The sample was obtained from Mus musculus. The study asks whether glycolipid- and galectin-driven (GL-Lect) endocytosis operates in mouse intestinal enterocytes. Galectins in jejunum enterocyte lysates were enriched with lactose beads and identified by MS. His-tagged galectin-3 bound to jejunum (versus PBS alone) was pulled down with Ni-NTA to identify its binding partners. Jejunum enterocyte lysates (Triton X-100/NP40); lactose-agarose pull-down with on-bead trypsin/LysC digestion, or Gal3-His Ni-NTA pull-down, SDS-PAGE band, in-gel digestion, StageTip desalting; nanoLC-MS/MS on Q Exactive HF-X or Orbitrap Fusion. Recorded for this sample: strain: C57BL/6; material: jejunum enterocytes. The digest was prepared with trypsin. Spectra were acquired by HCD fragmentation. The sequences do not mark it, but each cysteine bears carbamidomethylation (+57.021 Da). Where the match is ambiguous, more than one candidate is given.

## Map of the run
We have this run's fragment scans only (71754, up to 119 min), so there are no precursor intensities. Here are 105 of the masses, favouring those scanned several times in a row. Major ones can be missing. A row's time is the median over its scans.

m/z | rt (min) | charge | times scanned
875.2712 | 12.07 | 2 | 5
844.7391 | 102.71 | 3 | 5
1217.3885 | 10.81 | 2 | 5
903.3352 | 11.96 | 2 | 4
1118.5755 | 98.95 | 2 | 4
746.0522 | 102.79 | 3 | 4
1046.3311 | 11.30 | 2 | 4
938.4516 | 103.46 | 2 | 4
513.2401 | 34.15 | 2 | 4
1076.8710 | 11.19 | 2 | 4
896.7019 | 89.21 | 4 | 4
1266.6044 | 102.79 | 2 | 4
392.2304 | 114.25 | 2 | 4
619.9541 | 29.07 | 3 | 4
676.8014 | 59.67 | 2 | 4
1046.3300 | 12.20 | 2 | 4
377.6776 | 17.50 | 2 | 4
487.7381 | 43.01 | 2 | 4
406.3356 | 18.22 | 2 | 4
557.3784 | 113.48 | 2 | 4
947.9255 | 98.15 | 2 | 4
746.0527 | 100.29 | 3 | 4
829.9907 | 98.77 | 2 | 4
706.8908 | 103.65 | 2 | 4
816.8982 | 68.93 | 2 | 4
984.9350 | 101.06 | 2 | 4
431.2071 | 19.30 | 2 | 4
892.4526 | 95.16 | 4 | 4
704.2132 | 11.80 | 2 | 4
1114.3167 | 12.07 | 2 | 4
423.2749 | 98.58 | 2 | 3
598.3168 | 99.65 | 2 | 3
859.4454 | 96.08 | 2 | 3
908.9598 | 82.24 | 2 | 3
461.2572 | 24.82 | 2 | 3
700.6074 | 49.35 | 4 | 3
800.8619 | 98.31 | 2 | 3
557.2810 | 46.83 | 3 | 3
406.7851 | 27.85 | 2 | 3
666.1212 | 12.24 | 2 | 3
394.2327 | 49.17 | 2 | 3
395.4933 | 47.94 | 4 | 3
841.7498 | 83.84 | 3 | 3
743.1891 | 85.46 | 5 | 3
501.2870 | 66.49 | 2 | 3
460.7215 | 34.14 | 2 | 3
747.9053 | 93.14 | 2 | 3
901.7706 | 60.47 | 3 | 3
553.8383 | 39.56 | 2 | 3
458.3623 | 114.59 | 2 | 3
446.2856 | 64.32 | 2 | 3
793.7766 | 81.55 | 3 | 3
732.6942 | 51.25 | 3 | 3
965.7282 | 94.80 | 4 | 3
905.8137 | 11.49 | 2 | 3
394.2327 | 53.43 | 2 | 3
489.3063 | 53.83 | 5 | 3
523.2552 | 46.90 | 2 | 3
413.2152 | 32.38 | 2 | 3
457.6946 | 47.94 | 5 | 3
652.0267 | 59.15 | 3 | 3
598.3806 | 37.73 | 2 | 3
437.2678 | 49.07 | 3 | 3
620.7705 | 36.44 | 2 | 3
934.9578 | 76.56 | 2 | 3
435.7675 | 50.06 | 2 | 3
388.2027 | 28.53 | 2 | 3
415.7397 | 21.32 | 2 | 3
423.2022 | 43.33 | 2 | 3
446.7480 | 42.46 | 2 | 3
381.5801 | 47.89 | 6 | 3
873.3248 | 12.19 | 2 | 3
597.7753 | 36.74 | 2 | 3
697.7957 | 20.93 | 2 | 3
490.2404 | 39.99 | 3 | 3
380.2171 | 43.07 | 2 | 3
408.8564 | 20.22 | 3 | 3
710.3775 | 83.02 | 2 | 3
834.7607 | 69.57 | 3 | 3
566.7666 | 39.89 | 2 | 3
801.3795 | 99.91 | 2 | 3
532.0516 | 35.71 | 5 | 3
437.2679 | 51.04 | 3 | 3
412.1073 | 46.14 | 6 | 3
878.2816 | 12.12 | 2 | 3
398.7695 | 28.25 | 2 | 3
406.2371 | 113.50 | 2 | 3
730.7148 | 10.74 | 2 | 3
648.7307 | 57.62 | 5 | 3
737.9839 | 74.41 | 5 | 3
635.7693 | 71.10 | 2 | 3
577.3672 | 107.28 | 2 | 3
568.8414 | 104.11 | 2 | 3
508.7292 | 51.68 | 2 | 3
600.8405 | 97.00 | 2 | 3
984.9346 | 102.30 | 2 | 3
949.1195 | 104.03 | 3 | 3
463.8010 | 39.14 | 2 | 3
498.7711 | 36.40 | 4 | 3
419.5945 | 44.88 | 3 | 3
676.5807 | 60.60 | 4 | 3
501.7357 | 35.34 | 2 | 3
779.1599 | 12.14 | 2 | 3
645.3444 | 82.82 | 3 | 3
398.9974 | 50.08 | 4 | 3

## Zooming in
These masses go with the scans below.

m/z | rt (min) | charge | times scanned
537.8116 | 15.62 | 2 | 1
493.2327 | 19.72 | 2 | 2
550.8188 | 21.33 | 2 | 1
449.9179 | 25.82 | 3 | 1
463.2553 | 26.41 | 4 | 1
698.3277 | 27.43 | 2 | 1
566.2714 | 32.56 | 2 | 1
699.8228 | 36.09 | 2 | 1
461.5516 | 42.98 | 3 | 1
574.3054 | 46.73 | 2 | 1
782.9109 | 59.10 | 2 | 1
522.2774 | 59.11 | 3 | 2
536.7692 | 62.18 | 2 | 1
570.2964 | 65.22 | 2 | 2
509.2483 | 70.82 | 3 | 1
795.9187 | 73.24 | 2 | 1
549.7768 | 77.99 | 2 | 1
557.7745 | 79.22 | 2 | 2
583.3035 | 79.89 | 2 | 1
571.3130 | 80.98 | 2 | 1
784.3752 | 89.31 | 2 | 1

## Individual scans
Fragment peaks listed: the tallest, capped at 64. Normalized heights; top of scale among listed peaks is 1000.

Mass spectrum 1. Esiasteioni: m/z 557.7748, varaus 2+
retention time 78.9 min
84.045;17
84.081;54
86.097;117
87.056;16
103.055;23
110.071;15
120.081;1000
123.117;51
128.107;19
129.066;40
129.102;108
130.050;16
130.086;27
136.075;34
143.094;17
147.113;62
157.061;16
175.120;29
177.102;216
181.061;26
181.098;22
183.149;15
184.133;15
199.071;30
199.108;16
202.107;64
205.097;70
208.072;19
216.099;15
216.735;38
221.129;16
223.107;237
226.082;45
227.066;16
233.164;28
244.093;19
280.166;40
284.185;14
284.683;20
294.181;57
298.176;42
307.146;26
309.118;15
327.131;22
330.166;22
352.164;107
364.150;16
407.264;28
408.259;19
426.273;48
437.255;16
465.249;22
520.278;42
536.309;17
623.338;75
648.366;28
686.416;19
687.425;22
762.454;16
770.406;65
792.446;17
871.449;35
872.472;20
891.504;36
Fragment ions: 84.05 imm. E-H2O, 84.08 imm. K-NH3, 86.10 imm. L/I, 87.06 imm. N, 120.08 imm. F, 129.07 a1, 129.10 y1-H2O, 130.09 y1-NH3, 147.11 y1, 157.06 b1, 216.10 a2, 226.08 b2-H2O, 227.07 b2-NH3, 244.09 b2, 294.18 y2, 327.13 b3-H2O, 330.17 internal-SEL, 364.15 internal-FSE, 407.26 y3, 536.31 y4, 623.34 y5, 770.41 y6, 871.45 y7
First choice: (+42.01)-NSTFSELFK (confident)

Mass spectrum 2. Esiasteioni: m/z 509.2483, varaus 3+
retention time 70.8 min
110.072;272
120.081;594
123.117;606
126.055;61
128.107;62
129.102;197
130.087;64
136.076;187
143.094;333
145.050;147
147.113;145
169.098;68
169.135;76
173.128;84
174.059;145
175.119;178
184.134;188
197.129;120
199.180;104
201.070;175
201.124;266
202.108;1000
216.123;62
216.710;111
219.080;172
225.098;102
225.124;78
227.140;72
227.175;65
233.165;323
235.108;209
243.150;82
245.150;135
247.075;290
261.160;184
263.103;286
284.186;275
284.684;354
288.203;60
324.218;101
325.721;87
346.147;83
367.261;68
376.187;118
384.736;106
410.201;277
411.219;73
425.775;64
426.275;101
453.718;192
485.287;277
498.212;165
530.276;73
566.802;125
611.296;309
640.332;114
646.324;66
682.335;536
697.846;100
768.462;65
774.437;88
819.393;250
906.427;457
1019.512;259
Fragment ions: 110.07 imm. H, 120.08 imm. F, 136.08 imm. Y, 175.12 y1, 219.08 a2, 247.08 b2, 376.19 internal-DFI, 410.20 y6 2+, 453.72 y7 2+, 498.21 y3, 566.80 y9 2+, 611.30 y4, 640.33 y10 2+, 682.34 y5, 697.85 y11 2+, 819.39 y6, 906.43 y7, 1019.51 y8
First choice: MDFILSHALYCR (confident)

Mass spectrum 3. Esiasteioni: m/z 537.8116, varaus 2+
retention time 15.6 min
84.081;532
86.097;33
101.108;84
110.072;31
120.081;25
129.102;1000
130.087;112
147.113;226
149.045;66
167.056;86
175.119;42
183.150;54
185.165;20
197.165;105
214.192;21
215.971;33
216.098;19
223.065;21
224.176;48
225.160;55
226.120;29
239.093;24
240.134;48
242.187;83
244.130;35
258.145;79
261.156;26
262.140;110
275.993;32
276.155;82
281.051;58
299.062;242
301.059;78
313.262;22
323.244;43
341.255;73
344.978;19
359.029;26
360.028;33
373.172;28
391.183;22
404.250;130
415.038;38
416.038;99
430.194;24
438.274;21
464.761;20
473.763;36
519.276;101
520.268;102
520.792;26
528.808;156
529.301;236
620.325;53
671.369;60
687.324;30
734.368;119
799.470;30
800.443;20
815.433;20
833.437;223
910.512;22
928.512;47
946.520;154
Fragment ions: 84.08 imm. K-NH3, 86.10 imm. L/I, 101.11 a1, 129.10 y1-H2O, 130.09 y1-NH3, 147.11 y1, 214.19 a2, 216.10 internal-NT, 224.18 b2-H2O, 225.16 b2-NH3, 242.19 b2, 244.13 internal-DK, 258.15 y2-H2O, 276.16 y2, 313.26 a3, 323.24 b3-H2O, 341.26 b3, 373.17 internal-DKE, 404.25 y3, 430.19 internal-VNTD, 438.27 b4-NH3, 464.76 b8 2+, 473.76 y8 2+, 519.28 y4, 528.81 prec-H2O 2+, 529.30 prec-NH3 2+, 620.33 y5, 671.37 b6, 734.37 y6, 799.47 b7, 815.43 y7-H2O, 833.44 y7, 928.51 b8, 946.52 y8
First choice: KLVNTDKEK (confident)

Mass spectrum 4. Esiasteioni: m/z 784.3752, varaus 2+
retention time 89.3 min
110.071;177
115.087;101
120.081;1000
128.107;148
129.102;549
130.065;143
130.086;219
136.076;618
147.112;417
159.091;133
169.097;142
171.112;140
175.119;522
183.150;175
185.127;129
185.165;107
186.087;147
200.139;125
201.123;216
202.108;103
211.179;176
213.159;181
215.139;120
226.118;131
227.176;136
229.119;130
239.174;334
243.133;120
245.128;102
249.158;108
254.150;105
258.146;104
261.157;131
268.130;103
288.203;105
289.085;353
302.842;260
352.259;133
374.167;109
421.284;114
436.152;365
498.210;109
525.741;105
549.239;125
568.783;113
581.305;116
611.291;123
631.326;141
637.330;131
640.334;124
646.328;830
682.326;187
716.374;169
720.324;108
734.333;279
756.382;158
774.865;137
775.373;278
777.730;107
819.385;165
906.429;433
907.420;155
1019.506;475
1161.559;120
Against scan 2, the neutral mass is about 42.01 Da heavier. The peaks in common include that scan's y1, y3, y4, y5, y6, y7, y8 and y10 2+. Shifted by that mass: scan 2's b2 to 289.09.
Fragment ions: 110.07 imm. H, 120.08 imm. F, 136.08 imm. Y, 175.12 y1, 289.09 b2, 436.15 b3, 498.21 y3, 549.24 b4, 611.29 y4, 631.33 y10-H2O 2+, 640.33 y10 2+, 682.33 y5, 775.37 prec-H2O 2+, 819.39 y6, 906.43 y7, 1019.51 y8
First choice: (+26.02)-M(+15.99)DFILSHALYCR (fairly confident)

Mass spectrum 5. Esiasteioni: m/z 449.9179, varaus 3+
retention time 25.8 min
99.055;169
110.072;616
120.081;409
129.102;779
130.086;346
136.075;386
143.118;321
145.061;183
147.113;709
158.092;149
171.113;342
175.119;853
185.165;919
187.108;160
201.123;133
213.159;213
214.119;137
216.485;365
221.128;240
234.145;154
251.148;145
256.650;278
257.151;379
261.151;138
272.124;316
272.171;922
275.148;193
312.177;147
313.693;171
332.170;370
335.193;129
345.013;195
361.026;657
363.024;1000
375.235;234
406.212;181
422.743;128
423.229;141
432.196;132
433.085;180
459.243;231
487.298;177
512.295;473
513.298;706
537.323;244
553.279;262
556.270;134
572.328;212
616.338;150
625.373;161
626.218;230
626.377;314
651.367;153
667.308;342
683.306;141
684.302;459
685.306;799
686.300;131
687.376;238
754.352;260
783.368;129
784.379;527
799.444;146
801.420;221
Fragment ions: 110.07 imm. H, 120.08 imm. F, 158.09 y1-NH3, 175.12 y1, 275.15 b5 2+, 312.18 y2, 332.17 b6 2+, 459.24 y3, 572.33 y4
First choice: RPSAHNLLFHR (confident)

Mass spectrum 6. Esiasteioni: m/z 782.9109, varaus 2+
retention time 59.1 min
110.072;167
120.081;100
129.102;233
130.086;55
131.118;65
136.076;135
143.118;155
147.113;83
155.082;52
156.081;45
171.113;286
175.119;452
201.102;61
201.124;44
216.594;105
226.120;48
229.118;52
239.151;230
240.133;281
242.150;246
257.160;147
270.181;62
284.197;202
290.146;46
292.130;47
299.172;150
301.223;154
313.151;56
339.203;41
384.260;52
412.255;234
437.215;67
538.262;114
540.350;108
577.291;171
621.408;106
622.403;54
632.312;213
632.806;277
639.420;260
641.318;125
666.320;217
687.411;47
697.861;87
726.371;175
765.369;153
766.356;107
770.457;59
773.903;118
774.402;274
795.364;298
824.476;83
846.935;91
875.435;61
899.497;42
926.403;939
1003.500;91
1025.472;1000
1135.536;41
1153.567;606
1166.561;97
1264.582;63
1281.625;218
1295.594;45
Fragment ions: 120.08 imm. F, 143.12 a2, 171.11 b2, 175.12 y1, 242.15 internal-IQ, 257.16 internal-QK, 284.20 b3, 290.15 y2, 299.17 internal-GIQ, 384.26 a4, 412.26 b4, 437.22 y3, 538.26 y4, 540.35 b5, 577.29 y9 2+, 621.41 b6-H2O, 632.31 y10-H2O 2+, 632.81 y10-NH3 2+, 639.42 b6, 641.32 y10 2+, 666.32 y5, 697.86 y11 2+, 726.37 y12 2+, 770.46 b7, 773.90 prec-H2O 2+, 774.40 prec-NH3 2+, 795.36 y6, 899.50 b8, 926.40 y7, 1025.47 y8, 1153.57 y9, 1281.63 y10
First choice: LGIQKVMEQTFDR (confident)

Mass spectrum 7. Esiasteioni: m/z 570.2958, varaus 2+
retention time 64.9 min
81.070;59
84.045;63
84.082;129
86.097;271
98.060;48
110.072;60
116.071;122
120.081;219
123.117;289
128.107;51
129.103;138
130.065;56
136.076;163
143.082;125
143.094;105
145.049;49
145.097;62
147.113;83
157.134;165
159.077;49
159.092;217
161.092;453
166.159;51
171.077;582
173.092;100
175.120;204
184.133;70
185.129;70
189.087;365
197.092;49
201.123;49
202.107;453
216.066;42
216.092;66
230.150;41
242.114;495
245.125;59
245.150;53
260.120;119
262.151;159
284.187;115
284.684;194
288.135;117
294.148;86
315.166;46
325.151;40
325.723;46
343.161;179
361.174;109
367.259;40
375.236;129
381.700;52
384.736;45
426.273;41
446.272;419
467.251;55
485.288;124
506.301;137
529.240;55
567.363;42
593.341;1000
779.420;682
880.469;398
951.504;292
Fragment ions: 86.10 imm. L/I, 120.08 imm. F, 145.10 internal-AT-CO, 157.13 internal-AL-CO, 159.08 internal-SA, 159.09 imm. W, 161.09 a2, 171.08 b2-H2O, 173.09 internal-AT, 175.12 y1, 185.13 internal-AL, 189.09 b2, 201.12 internal-LS, 242.11 b3-H2O, 245.13 y2-NH3, 262.15 y2, 288.14 internal-TW, 343.16 b4-H2O, 361.17 b4, 375.24 y3, 381.70 y6-NH3 2+, 446.27 y4, 467.25 y8-H2O 2+, 529.24 b5-H2O, 593.34 y5, 779.42 y6, 880.47 y7, 951.50 y8
First choice: TSATWFALSR (confident)

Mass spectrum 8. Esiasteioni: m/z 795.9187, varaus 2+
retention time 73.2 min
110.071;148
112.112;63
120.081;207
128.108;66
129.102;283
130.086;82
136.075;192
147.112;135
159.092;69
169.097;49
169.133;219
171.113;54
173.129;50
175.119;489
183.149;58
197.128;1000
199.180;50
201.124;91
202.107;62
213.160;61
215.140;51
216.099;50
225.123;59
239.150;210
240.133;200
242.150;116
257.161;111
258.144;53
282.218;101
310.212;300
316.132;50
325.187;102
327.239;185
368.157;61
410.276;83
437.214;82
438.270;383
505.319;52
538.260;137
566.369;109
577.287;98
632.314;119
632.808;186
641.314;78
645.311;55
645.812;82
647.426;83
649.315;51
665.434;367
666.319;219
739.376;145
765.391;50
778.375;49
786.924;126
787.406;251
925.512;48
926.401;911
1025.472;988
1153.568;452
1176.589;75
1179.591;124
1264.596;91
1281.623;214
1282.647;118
Compared with scan 6, the neutral mass is about 26.02 Da heavier. Recurring here: that scan's y4, y5, y7, y8, y9, y9 2+, y10 and y10 2+. Shifted by that mass: that scan's b2 to 197.13, b3 to 310.21, b4 to 438.27, b5 to 566.37, b6 to 665.43.
Fragment ions: 112.11 a1, 120.08 imm. F, 169.13 a2, 171.11 internal-GI, 175.12 y1, 197.13 b2, 242.15 internal-IQ, 257.16 internal-QK, 282.22 a3, 310.21 b3, 410.28 a4, 437.21 y3, 438.27 b4, 538.26 y4, 566.37 b5, 577.29 y9 2+, 632.31 y10-H2O 2+, 632.81 y10-NH3 2+, 641.31 y10 2+, 647.43 b6-H2O, 665.43 b6, 666.32 y5, 787.41 prec-NH3 2+, 925.51 b8, 926.40 y7, 1025.47 y8, 1153.57 y9, 1264.60 y10-NH3, 1281.62 y10
First choice: (+26.02)-LGIQKVMEQTFDR (leaning)

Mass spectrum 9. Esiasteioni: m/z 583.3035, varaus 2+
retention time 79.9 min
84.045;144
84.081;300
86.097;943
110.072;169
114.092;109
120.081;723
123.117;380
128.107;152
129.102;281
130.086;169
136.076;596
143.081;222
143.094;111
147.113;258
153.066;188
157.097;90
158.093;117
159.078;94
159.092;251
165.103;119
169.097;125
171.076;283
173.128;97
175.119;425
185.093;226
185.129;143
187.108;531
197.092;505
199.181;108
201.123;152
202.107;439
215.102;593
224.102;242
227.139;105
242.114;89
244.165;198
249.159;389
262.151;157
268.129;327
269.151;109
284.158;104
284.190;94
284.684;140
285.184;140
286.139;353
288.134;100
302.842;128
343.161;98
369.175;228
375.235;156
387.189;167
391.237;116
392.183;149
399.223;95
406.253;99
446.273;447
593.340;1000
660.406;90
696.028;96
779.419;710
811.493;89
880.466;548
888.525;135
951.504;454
Against scan 7, this peptide measures about 26.02 Da heavier. Recurring here: scan 7's y1, y2, y3, y4, y5, y6, y7 and y8. Moved by the same mass: scan 7's b2 to 215.10, b4 to 387.19.
Fragment ions: 86.10 imm. L/I, 120.08 imm. F, 158.09 y1-NH3, 159.08 internal-SA, 159.09 imm. W, 173.13 internal-LS-CO, 175.12 y1, 185.13 internal-AL, 187.11 a2, 197.09 b2-H2O, 201.12 internal-LS, 215.10 b2, 262.15 y2, 268.13 b3-H2O, 286.14 b3, 288.13 internal-TW, 369.18 b4-H2O, 375.24 y3, 387.19 b4, 446.27 y4, 593.34 y5, 779.42 y6, 880.47 y7, 951.50 y8
First choice: (+26.02)-TSATWFALSR (fairly confident)

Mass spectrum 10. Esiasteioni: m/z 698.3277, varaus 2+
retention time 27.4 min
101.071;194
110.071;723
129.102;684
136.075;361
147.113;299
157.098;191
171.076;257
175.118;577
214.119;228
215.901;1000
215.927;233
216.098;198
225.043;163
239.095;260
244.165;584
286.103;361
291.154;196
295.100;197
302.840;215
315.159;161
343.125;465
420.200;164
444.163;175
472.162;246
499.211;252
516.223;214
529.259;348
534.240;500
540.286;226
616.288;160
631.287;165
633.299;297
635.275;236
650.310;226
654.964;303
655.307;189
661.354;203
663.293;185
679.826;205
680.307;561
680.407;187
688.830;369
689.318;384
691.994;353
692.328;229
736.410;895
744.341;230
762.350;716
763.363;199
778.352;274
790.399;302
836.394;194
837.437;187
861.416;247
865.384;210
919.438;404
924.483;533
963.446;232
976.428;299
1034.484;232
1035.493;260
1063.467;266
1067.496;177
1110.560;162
Fragment ions: 110.07 imm. H, 171.08 b2, 175.12 y1, 286.10 b3, 343.13 b4, 472.16 b5, 540.29 y4, 633.30 y12-NH3 2+, 689.32 prec-H2O 2+, 736.41 y6, 924.48 y8, 1110.56 y10
First choice: (+26.02)-SGDGESTPVEHVR (fairly confident)

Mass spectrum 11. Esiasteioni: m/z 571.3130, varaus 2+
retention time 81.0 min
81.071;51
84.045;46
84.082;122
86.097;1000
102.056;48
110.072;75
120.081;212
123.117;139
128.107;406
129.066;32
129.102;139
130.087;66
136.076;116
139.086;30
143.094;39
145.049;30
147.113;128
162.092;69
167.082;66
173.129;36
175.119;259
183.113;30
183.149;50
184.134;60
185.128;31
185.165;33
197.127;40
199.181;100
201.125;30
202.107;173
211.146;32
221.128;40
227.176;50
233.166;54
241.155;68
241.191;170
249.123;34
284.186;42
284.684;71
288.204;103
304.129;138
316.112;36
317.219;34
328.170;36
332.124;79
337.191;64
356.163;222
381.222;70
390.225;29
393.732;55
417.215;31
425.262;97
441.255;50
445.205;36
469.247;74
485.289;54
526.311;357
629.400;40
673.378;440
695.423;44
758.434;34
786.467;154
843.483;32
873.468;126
Fragment ions: 84.05 a1, 86.10 imm. L/I, 110.07 imm. H, 120.08 imm. F, 175.12 y1, 199.18 internal-LL-CO, 221.13 internal-FT-CO, 227.18 internal-LL, 249.12 internal-FT, 288.20 y2, 328.17 a3, 337.19 y5 2+, 356.16 b3, 393.73 y6 2+, 425.26 y3, 441.26 a4, 469.25 b4, 526.31 y4, 673.38 y5, 786.47 y6
First choice: (-17.03)-QMLLFTHIR (confident)

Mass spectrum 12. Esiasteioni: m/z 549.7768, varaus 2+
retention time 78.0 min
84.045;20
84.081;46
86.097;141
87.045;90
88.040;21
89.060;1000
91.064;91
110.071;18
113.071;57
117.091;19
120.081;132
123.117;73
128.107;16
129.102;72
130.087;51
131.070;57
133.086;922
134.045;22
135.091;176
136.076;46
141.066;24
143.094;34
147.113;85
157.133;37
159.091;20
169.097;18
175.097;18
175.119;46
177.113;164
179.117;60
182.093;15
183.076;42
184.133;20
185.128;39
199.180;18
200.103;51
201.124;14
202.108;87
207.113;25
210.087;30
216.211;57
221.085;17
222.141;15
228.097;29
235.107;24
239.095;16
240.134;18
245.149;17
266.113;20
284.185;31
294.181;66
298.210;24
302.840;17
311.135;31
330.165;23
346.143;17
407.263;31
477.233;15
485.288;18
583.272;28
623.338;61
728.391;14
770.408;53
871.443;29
Compared with scan 1, the neutral mass is about 16.00 Da lighter. Shared peaks include that scan's y1, y2, y3, y5 and y6. Moved by the same mass: scan 1's b1 to 141.07, b2 to 228.10.
Fragment ions: 84.05 imm. E-H2O, 84.08 imm. K-NH3, 86.10 imm. L/I, 113.07 a1, 120.08 imm. F, 129.10 y1-H2O, 130.09 y1-NH3, 141.07 b1, 147.11 y1, 200.10 a2, 210.09 b2-H2O, 228.10 b2, 294.18 y2, 311.14 b3-H2O, 407.26 y3, 623.34 y5, 770.41 y6
First choice: (+26.02)-NSTFSELFK (leaning)

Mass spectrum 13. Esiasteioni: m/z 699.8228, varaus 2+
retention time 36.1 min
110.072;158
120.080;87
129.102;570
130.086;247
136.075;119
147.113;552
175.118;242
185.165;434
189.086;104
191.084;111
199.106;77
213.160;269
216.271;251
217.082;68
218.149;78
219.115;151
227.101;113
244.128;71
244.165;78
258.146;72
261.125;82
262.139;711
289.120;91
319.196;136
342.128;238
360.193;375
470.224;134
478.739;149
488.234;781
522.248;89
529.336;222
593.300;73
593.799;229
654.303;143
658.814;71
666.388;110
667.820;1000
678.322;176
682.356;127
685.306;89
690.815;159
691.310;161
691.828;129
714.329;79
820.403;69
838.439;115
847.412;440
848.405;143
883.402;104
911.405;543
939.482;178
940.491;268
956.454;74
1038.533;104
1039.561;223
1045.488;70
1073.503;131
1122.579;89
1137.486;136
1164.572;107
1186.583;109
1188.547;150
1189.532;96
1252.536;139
Fragment ions: 120.08 imm. F, 129.10 y1-H2O, 130.09 y1-NH3, 136.08 imm. Y, 147.11 y1, 191.08 a2, 244.13 y2-H2O, 262.14 y2, 342.13 internal-PED, 470.22 y4-H2O, 488.23 y4, 522.25 b4, 667.82 prec-CH4SO 2+, 685.31 b5, 690.82 prec-H2O 2+, 691.31 prec-NH3 2+, 714.33 y6, 847.41 b7-CH4SO, 911.41 b7, 1073.50 b9-CH4SO, 1252.54 b10
First choice: M(+15.99)AFRYPEPEDK (confident)
Likely also present: VIM(+15.99)VTGDHPITAK, charge 2, m/z 699.38; its peaks: 213.16 b2, 218.15 y2, 319.20 y3, 360.19 b3, 529.34 y5, 666.39 y6, 838.44 y8, 939.48 y9

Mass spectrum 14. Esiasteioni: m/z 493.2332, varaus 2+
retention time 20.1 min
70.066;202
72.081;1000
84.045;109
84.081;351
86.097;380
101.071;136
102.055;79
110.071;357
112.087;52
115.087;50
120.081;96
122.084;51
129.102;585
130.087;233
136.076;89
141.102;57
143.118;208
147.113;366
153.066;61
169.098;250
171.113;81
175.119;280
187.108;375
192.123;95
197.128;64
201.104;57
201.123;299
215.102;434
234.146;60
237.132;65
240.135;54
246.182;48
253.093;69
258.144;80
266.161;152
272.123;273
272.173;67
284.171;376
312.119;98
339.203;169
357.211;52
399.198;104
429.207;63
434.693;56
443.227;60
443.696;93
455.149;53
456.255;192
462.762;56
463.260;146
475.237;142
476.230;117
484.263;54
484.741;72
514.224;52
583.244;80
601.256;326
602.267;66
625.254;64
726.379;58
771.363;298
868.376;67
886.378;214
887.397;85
Fragment ions: 72.08 imm. V, 84.08 imm. K-NH3, 86.10 imm. L/I, 110.07 imm. H, 129.10 y1-H2O, 130.09 y1-NH3, 143.12 internal-GL-CO, 147.11 y1, 171.11 internal-GL, 187.11 a2, 201.12 internal-LS, 215.10 b2, 240.14 internal-GLS-H2O, 253.09 internal-DH, 258.14 internal-GLS, 266.16 y2-H2O, 272.12 b3, 284.17 y2, 399.20 y3, 434.69 y8-H2O 2+, 443.70 y8 2+, 455.15 internal-SDDH, 514.22 y4, 583.24 y5-H2O, 601.26 y5, 771.36 y7, 868.38 y8-H2O
First choice: VDGLSDDHK (confident)

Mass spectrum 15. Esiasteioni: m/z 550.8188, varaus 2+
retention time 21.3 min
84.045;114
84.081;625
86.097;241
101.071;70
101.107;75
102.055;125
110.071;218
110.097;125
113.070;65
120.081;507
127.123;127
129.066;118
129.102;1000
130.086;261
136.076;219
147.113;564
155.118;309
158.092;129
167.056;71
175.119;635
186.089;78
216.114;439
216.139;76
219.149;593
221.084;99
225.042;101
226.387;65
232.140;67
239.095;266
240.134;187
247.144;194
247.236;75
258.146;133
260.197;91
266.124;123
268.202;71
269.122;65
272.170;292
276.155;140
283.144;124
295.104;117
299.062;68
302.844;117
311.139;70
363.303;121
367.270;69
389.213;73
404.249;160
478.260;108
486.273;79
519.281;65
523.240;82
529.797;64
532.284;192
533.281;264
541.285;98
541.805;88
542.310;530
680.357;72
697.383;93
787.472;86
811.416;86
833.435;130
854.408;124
Relative to scan 3, this peptide measures about 26.01 Da heavier. Recurring here: that scan's y1, y2, y3, y4 and y7. Shifted by that mass: that scan's b2 to 268.20, b3 to 367.27, b6 to 697.38.
Fragment ions: 84.05 imm. E-H2O, 84.08 imm. K-NH3, 86.10 imm. L/I, 101.11 imm. K, 102.06 imm. E, 127.12 a1, 129.10 y1-H2O, 130.09 y1-NH3, 147.11 y1, 155.12 b1, 258.15 y2-H2O, 268.20 b2, 276.16 y2, 367.27 b3, 404.25 y3, 519.28 y4, 542.31 prec-NH3 2+, 680.36 b6-NH3, 697.38 b6, 833.44 y7
First choice: (+26.02)-KLVNTDKEK (leaning)

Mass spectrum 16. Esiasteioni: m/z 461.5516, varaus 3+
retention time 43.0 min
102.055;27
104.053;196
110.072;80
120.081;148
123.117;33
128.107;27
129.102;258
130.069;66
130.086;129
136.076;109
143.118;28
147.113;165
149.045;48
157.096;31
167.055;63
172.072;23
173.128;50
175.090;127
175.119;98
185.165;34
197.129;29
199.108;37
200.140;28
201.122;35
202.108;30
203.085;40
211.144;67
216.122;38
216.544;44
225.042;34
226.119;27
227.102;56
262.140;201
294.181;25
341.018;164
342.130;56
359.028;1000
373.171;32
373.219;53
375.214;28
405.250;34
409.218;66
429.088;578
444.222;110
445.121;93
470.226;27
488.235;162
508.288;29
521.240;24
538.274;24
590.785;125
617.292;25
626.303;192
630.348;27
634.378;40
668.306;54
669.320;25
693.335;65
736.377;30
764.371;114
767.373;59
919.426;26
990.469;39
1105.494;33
Relative to scan 13, the neutral mass is about 16.00 Da lighter. Shared peaks include that scan's y1, y2 and y4. Shifted by that mass: that scan's b5 to 669.32.
Fragment ions: 102.06 imm. E, 104.05 imm. M, 120.08 imm. F, 129.10 y1-H2O, 130.09 y1-NH3, 136.08 imm. Y, 147.11 y1, 175.09 a2, 203.09 b2, 262.14 y2, 342.13 internal-PED, 373.17 y3-H2O, 375.21 internal-AFR, 470.23 y4-H2O, 488.24 y4, 538.27 internal-AFRY, 590.79 y9 2+, 626.30 y10 2+, 669.32 b5
First choice: MAFRYPEPEDK (confident)

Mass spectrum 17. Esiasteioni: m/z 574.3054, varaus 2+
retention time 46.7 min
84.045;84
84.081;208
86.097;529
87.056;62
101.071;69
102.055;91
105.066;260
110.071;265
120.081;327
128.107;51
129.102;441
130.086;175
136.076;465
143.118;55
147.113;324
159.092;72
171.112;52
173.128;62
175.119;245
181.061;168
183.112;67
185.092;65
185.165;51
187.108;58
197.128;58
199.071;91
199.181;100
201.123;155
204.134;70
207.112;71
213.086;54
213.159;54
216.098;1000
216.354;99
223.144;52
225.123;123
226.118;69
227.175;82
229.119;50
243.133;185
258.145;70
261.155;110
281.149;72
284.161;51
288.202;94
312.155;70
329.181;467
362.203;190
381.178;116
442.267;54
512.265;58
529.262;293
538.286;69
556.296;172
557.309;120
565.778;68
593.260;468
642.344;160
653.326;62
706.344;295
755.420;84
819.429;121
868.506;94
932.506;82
Fragment ions: 84.05 imm. Q-NH3, 84.08 imm. K-NH3, 86.10 imm. L/I, 101.07 imm. Q, 129.10 y1-H2O, 130.09 y1-NH3, 147.11 y1, 199.07 b2-NH3, 216.10 b2, 312.16 b3-NH3, 329.18 b3, 381.18 y3, 442.27 b4, 529.26 y5-CH4SO, 593.26 y5, 642.34 y6-CH4SO, 706.34 y6, 819.43 y7, 932.51 y8
First choice: SQLILPDSM(+15.99)K (confident)

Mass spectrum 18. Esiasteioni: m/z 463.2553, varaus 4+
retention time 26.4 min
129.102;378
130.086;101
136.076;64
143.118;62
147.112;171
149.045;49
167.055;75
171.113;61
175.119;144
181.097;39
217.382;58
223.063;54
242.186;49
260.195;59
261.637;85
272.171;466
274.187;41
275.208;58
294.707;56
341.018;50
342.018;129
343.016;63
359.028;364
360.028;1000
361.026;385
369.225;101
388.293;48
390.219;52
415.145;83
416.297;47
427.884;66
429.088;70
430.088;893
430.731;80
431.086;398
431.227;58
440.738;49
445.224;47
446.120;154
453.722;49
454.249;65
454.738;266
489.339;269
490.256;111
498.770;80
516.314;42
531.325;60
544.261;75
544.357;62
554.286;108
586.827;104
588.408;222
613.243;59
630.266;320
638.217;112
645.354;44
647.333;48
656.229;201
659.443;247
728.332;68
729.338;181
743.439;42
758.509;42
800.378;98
Fragment ions: 129.10 y1-H2O, 130.09 y1-NH3, 147.11 y1, 242.19 y2-H2O, 260.20 y2, 390.22 b8 2+, 454.74 b9 2+, 490.26 b10 2+, 554.29 b11 2+, 743.44 y7
First choice: RRPGGPTGEAQAQAVNIK (fairly confident)
Likely also present: KSPDSDVAVTLKK, charge 3, m/z 463.26; its peaks: 275.21 y2, 388.29 y3, 489.34 y4, 588.41 y5, 659.44 y6, 729.34 b7, 758.51 y7, 800.38 b8

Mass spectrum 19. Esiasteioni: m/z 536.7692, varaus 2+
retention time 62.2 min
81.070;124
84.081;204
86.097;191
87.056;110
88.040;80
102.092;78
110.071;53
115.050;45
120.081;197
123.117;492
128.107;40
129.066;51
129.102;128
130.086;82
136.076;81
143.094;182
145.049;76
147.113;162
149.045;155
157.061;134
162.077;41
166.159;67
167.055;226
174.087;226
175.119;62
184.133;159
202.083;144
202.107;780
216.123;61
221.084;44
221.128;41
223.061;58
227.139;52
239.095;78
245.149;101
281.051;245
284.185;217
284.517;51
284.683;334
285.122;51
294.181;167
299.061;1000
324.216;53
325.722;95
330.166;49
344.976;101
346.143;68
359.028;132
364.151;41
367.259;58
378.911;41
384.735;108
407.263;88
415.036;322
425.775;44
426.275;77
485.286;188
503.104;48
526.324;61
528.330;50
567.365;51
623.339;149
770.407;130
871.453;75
Relative to scan 1, this peptide measures about 42.01 Da lighter. Recurring here: scan 1's y1, y2, y3, y5, y6 and y7. Moved by the same mass: scan 1's b2 to 202.08.
Fragment ions: 84.08 imm. K-NH3, 86.10 imm. L/I, 87.06 a1, 120.08 imm. F, 129.10 y1-H2O, 130.09 y1-NH3, 147.11 y1, 174.09 a2, 202.08 b2, 285.12 b3-H2O, 294.18 y2, 407.26 y3, 623.34 y5, 770.41 y6, 871.45 y7
First choice: NSTFSELFK (confident)

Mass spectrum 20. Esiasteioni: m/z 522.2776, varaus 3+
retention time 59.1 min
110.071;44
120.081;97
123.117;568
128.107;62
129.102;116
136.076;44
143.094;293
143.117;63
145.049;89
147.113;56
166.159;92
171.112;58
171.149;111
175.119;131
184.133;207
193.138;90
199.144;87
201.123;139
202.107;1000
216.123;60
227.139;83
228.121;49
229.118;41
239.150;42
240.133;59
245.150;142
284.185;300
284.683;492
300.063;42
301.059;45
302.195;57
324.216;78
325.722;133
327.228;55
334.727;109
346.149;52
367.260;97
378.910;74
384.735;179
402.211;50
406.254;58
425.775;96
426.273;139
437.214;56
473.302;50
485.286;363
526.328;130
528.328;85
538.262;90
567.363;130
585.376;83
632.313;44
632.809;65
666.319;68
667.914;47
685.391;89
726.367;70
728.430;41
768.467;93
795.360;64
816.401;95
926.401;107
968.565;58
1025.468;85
Same neutral mass as scan 6, at another charge and at about the same time. The peaks in common include that scan's y1, y3, y4, y5, y6, y7, y8 and y12 2+.
Fragment ions: 120.08 imm. F, 143.12 a2, 171.11 b2, 175.12 y1, 437.21 y3, 538.26 y4, 632.31 y10-H2O 2+, 632.81 y10-H2O 2+ iso1, 666.32 y5, 726.37 y12 2+, 795.36 y6, 926.40 y7, 1025.47 y8
First choice: LGIQKVMEQTFDR (fairly confident)

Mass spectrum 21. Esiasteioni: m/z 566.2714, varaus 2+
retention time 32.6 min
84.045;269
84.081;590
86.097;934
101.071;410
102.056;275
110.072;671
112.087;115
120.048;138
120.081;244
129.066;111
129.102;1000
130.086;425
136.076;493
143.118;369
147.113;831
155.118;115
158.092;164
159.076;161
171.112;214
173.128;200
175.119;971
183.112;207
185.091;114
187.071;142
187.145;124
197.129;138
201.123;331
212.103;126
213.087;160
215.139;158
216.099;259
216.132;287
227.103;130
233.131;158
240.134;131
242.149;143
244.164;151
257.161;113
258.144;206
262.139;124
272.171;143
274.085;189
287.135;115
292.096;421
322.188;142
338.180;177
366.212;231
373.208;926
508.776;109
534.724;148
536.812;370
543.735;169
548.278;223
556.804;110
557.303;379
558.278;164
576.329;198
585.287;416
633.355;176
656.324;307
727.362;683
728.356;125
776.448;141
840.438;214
Fragment ions: 84.05 imm. E-H2O, 84.08 imm. K-NH3, 86.10 imm. L/I, 102.06 imm. E, 129.10 y1-H2O, 130.09 y1-NH3, 147.11 y1, 240.13 internal-AAP, 258.14 y2-H2O, 274.09 b3-H2O, 292.10 b3, 373.21 y3, 585.29 y5, 656.32 y6, 727.36 y7
First choice: GSM(+15.99)IAAPDPEK (confident)

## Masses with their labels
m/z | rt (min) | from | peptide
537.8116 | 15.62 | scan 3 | KLVNTDKEK
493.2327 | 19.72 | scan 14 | VDGLSDDHK
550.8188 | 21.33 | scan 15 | (+26.02)-KLVNTDKEK (uncertain)
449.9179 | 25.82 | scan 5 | RPSAHNLLFHR
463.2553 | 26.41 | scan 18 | RRPGGPTGEAQAQAVNIK
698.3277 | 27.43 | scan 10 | (+26.02)-SGDGESTPVEHVR
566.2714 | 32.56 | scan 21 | GSM(+15.99)IAAPDPEK
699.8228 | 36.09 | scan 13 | M(+15.99)AFRYPEPEDK
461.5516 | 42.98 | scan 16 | MAFRYPEPEDK
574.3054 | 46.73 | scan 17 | SQLILPDSM(+15.99)K
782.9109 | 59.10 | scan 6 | LGIQKVMEQTFDR
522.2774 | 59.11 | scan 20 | LGIQKVMEQTFDR
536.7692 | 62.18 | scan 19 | NSTFSELFK
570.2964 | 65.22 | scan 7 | TSATWFALSR
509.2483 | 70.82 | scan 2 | MDFILSHALYCR
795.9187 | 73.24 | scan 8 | (+26.02)-LGIQKVMEQTFDR (uncertain)
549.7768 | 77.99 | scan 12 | (+26.02)-NSTFSELFK (uncertain)
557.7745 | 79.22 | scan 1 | (+42.01)-NSTFSELFK
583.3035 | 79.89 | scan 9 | (+26.02)-TSATWFALSR
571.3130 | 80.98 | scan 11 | (-17.03)-QMLLFTHIR
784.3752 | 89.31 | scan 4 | (+26.02)-M(+15.99)DFILSHALYCR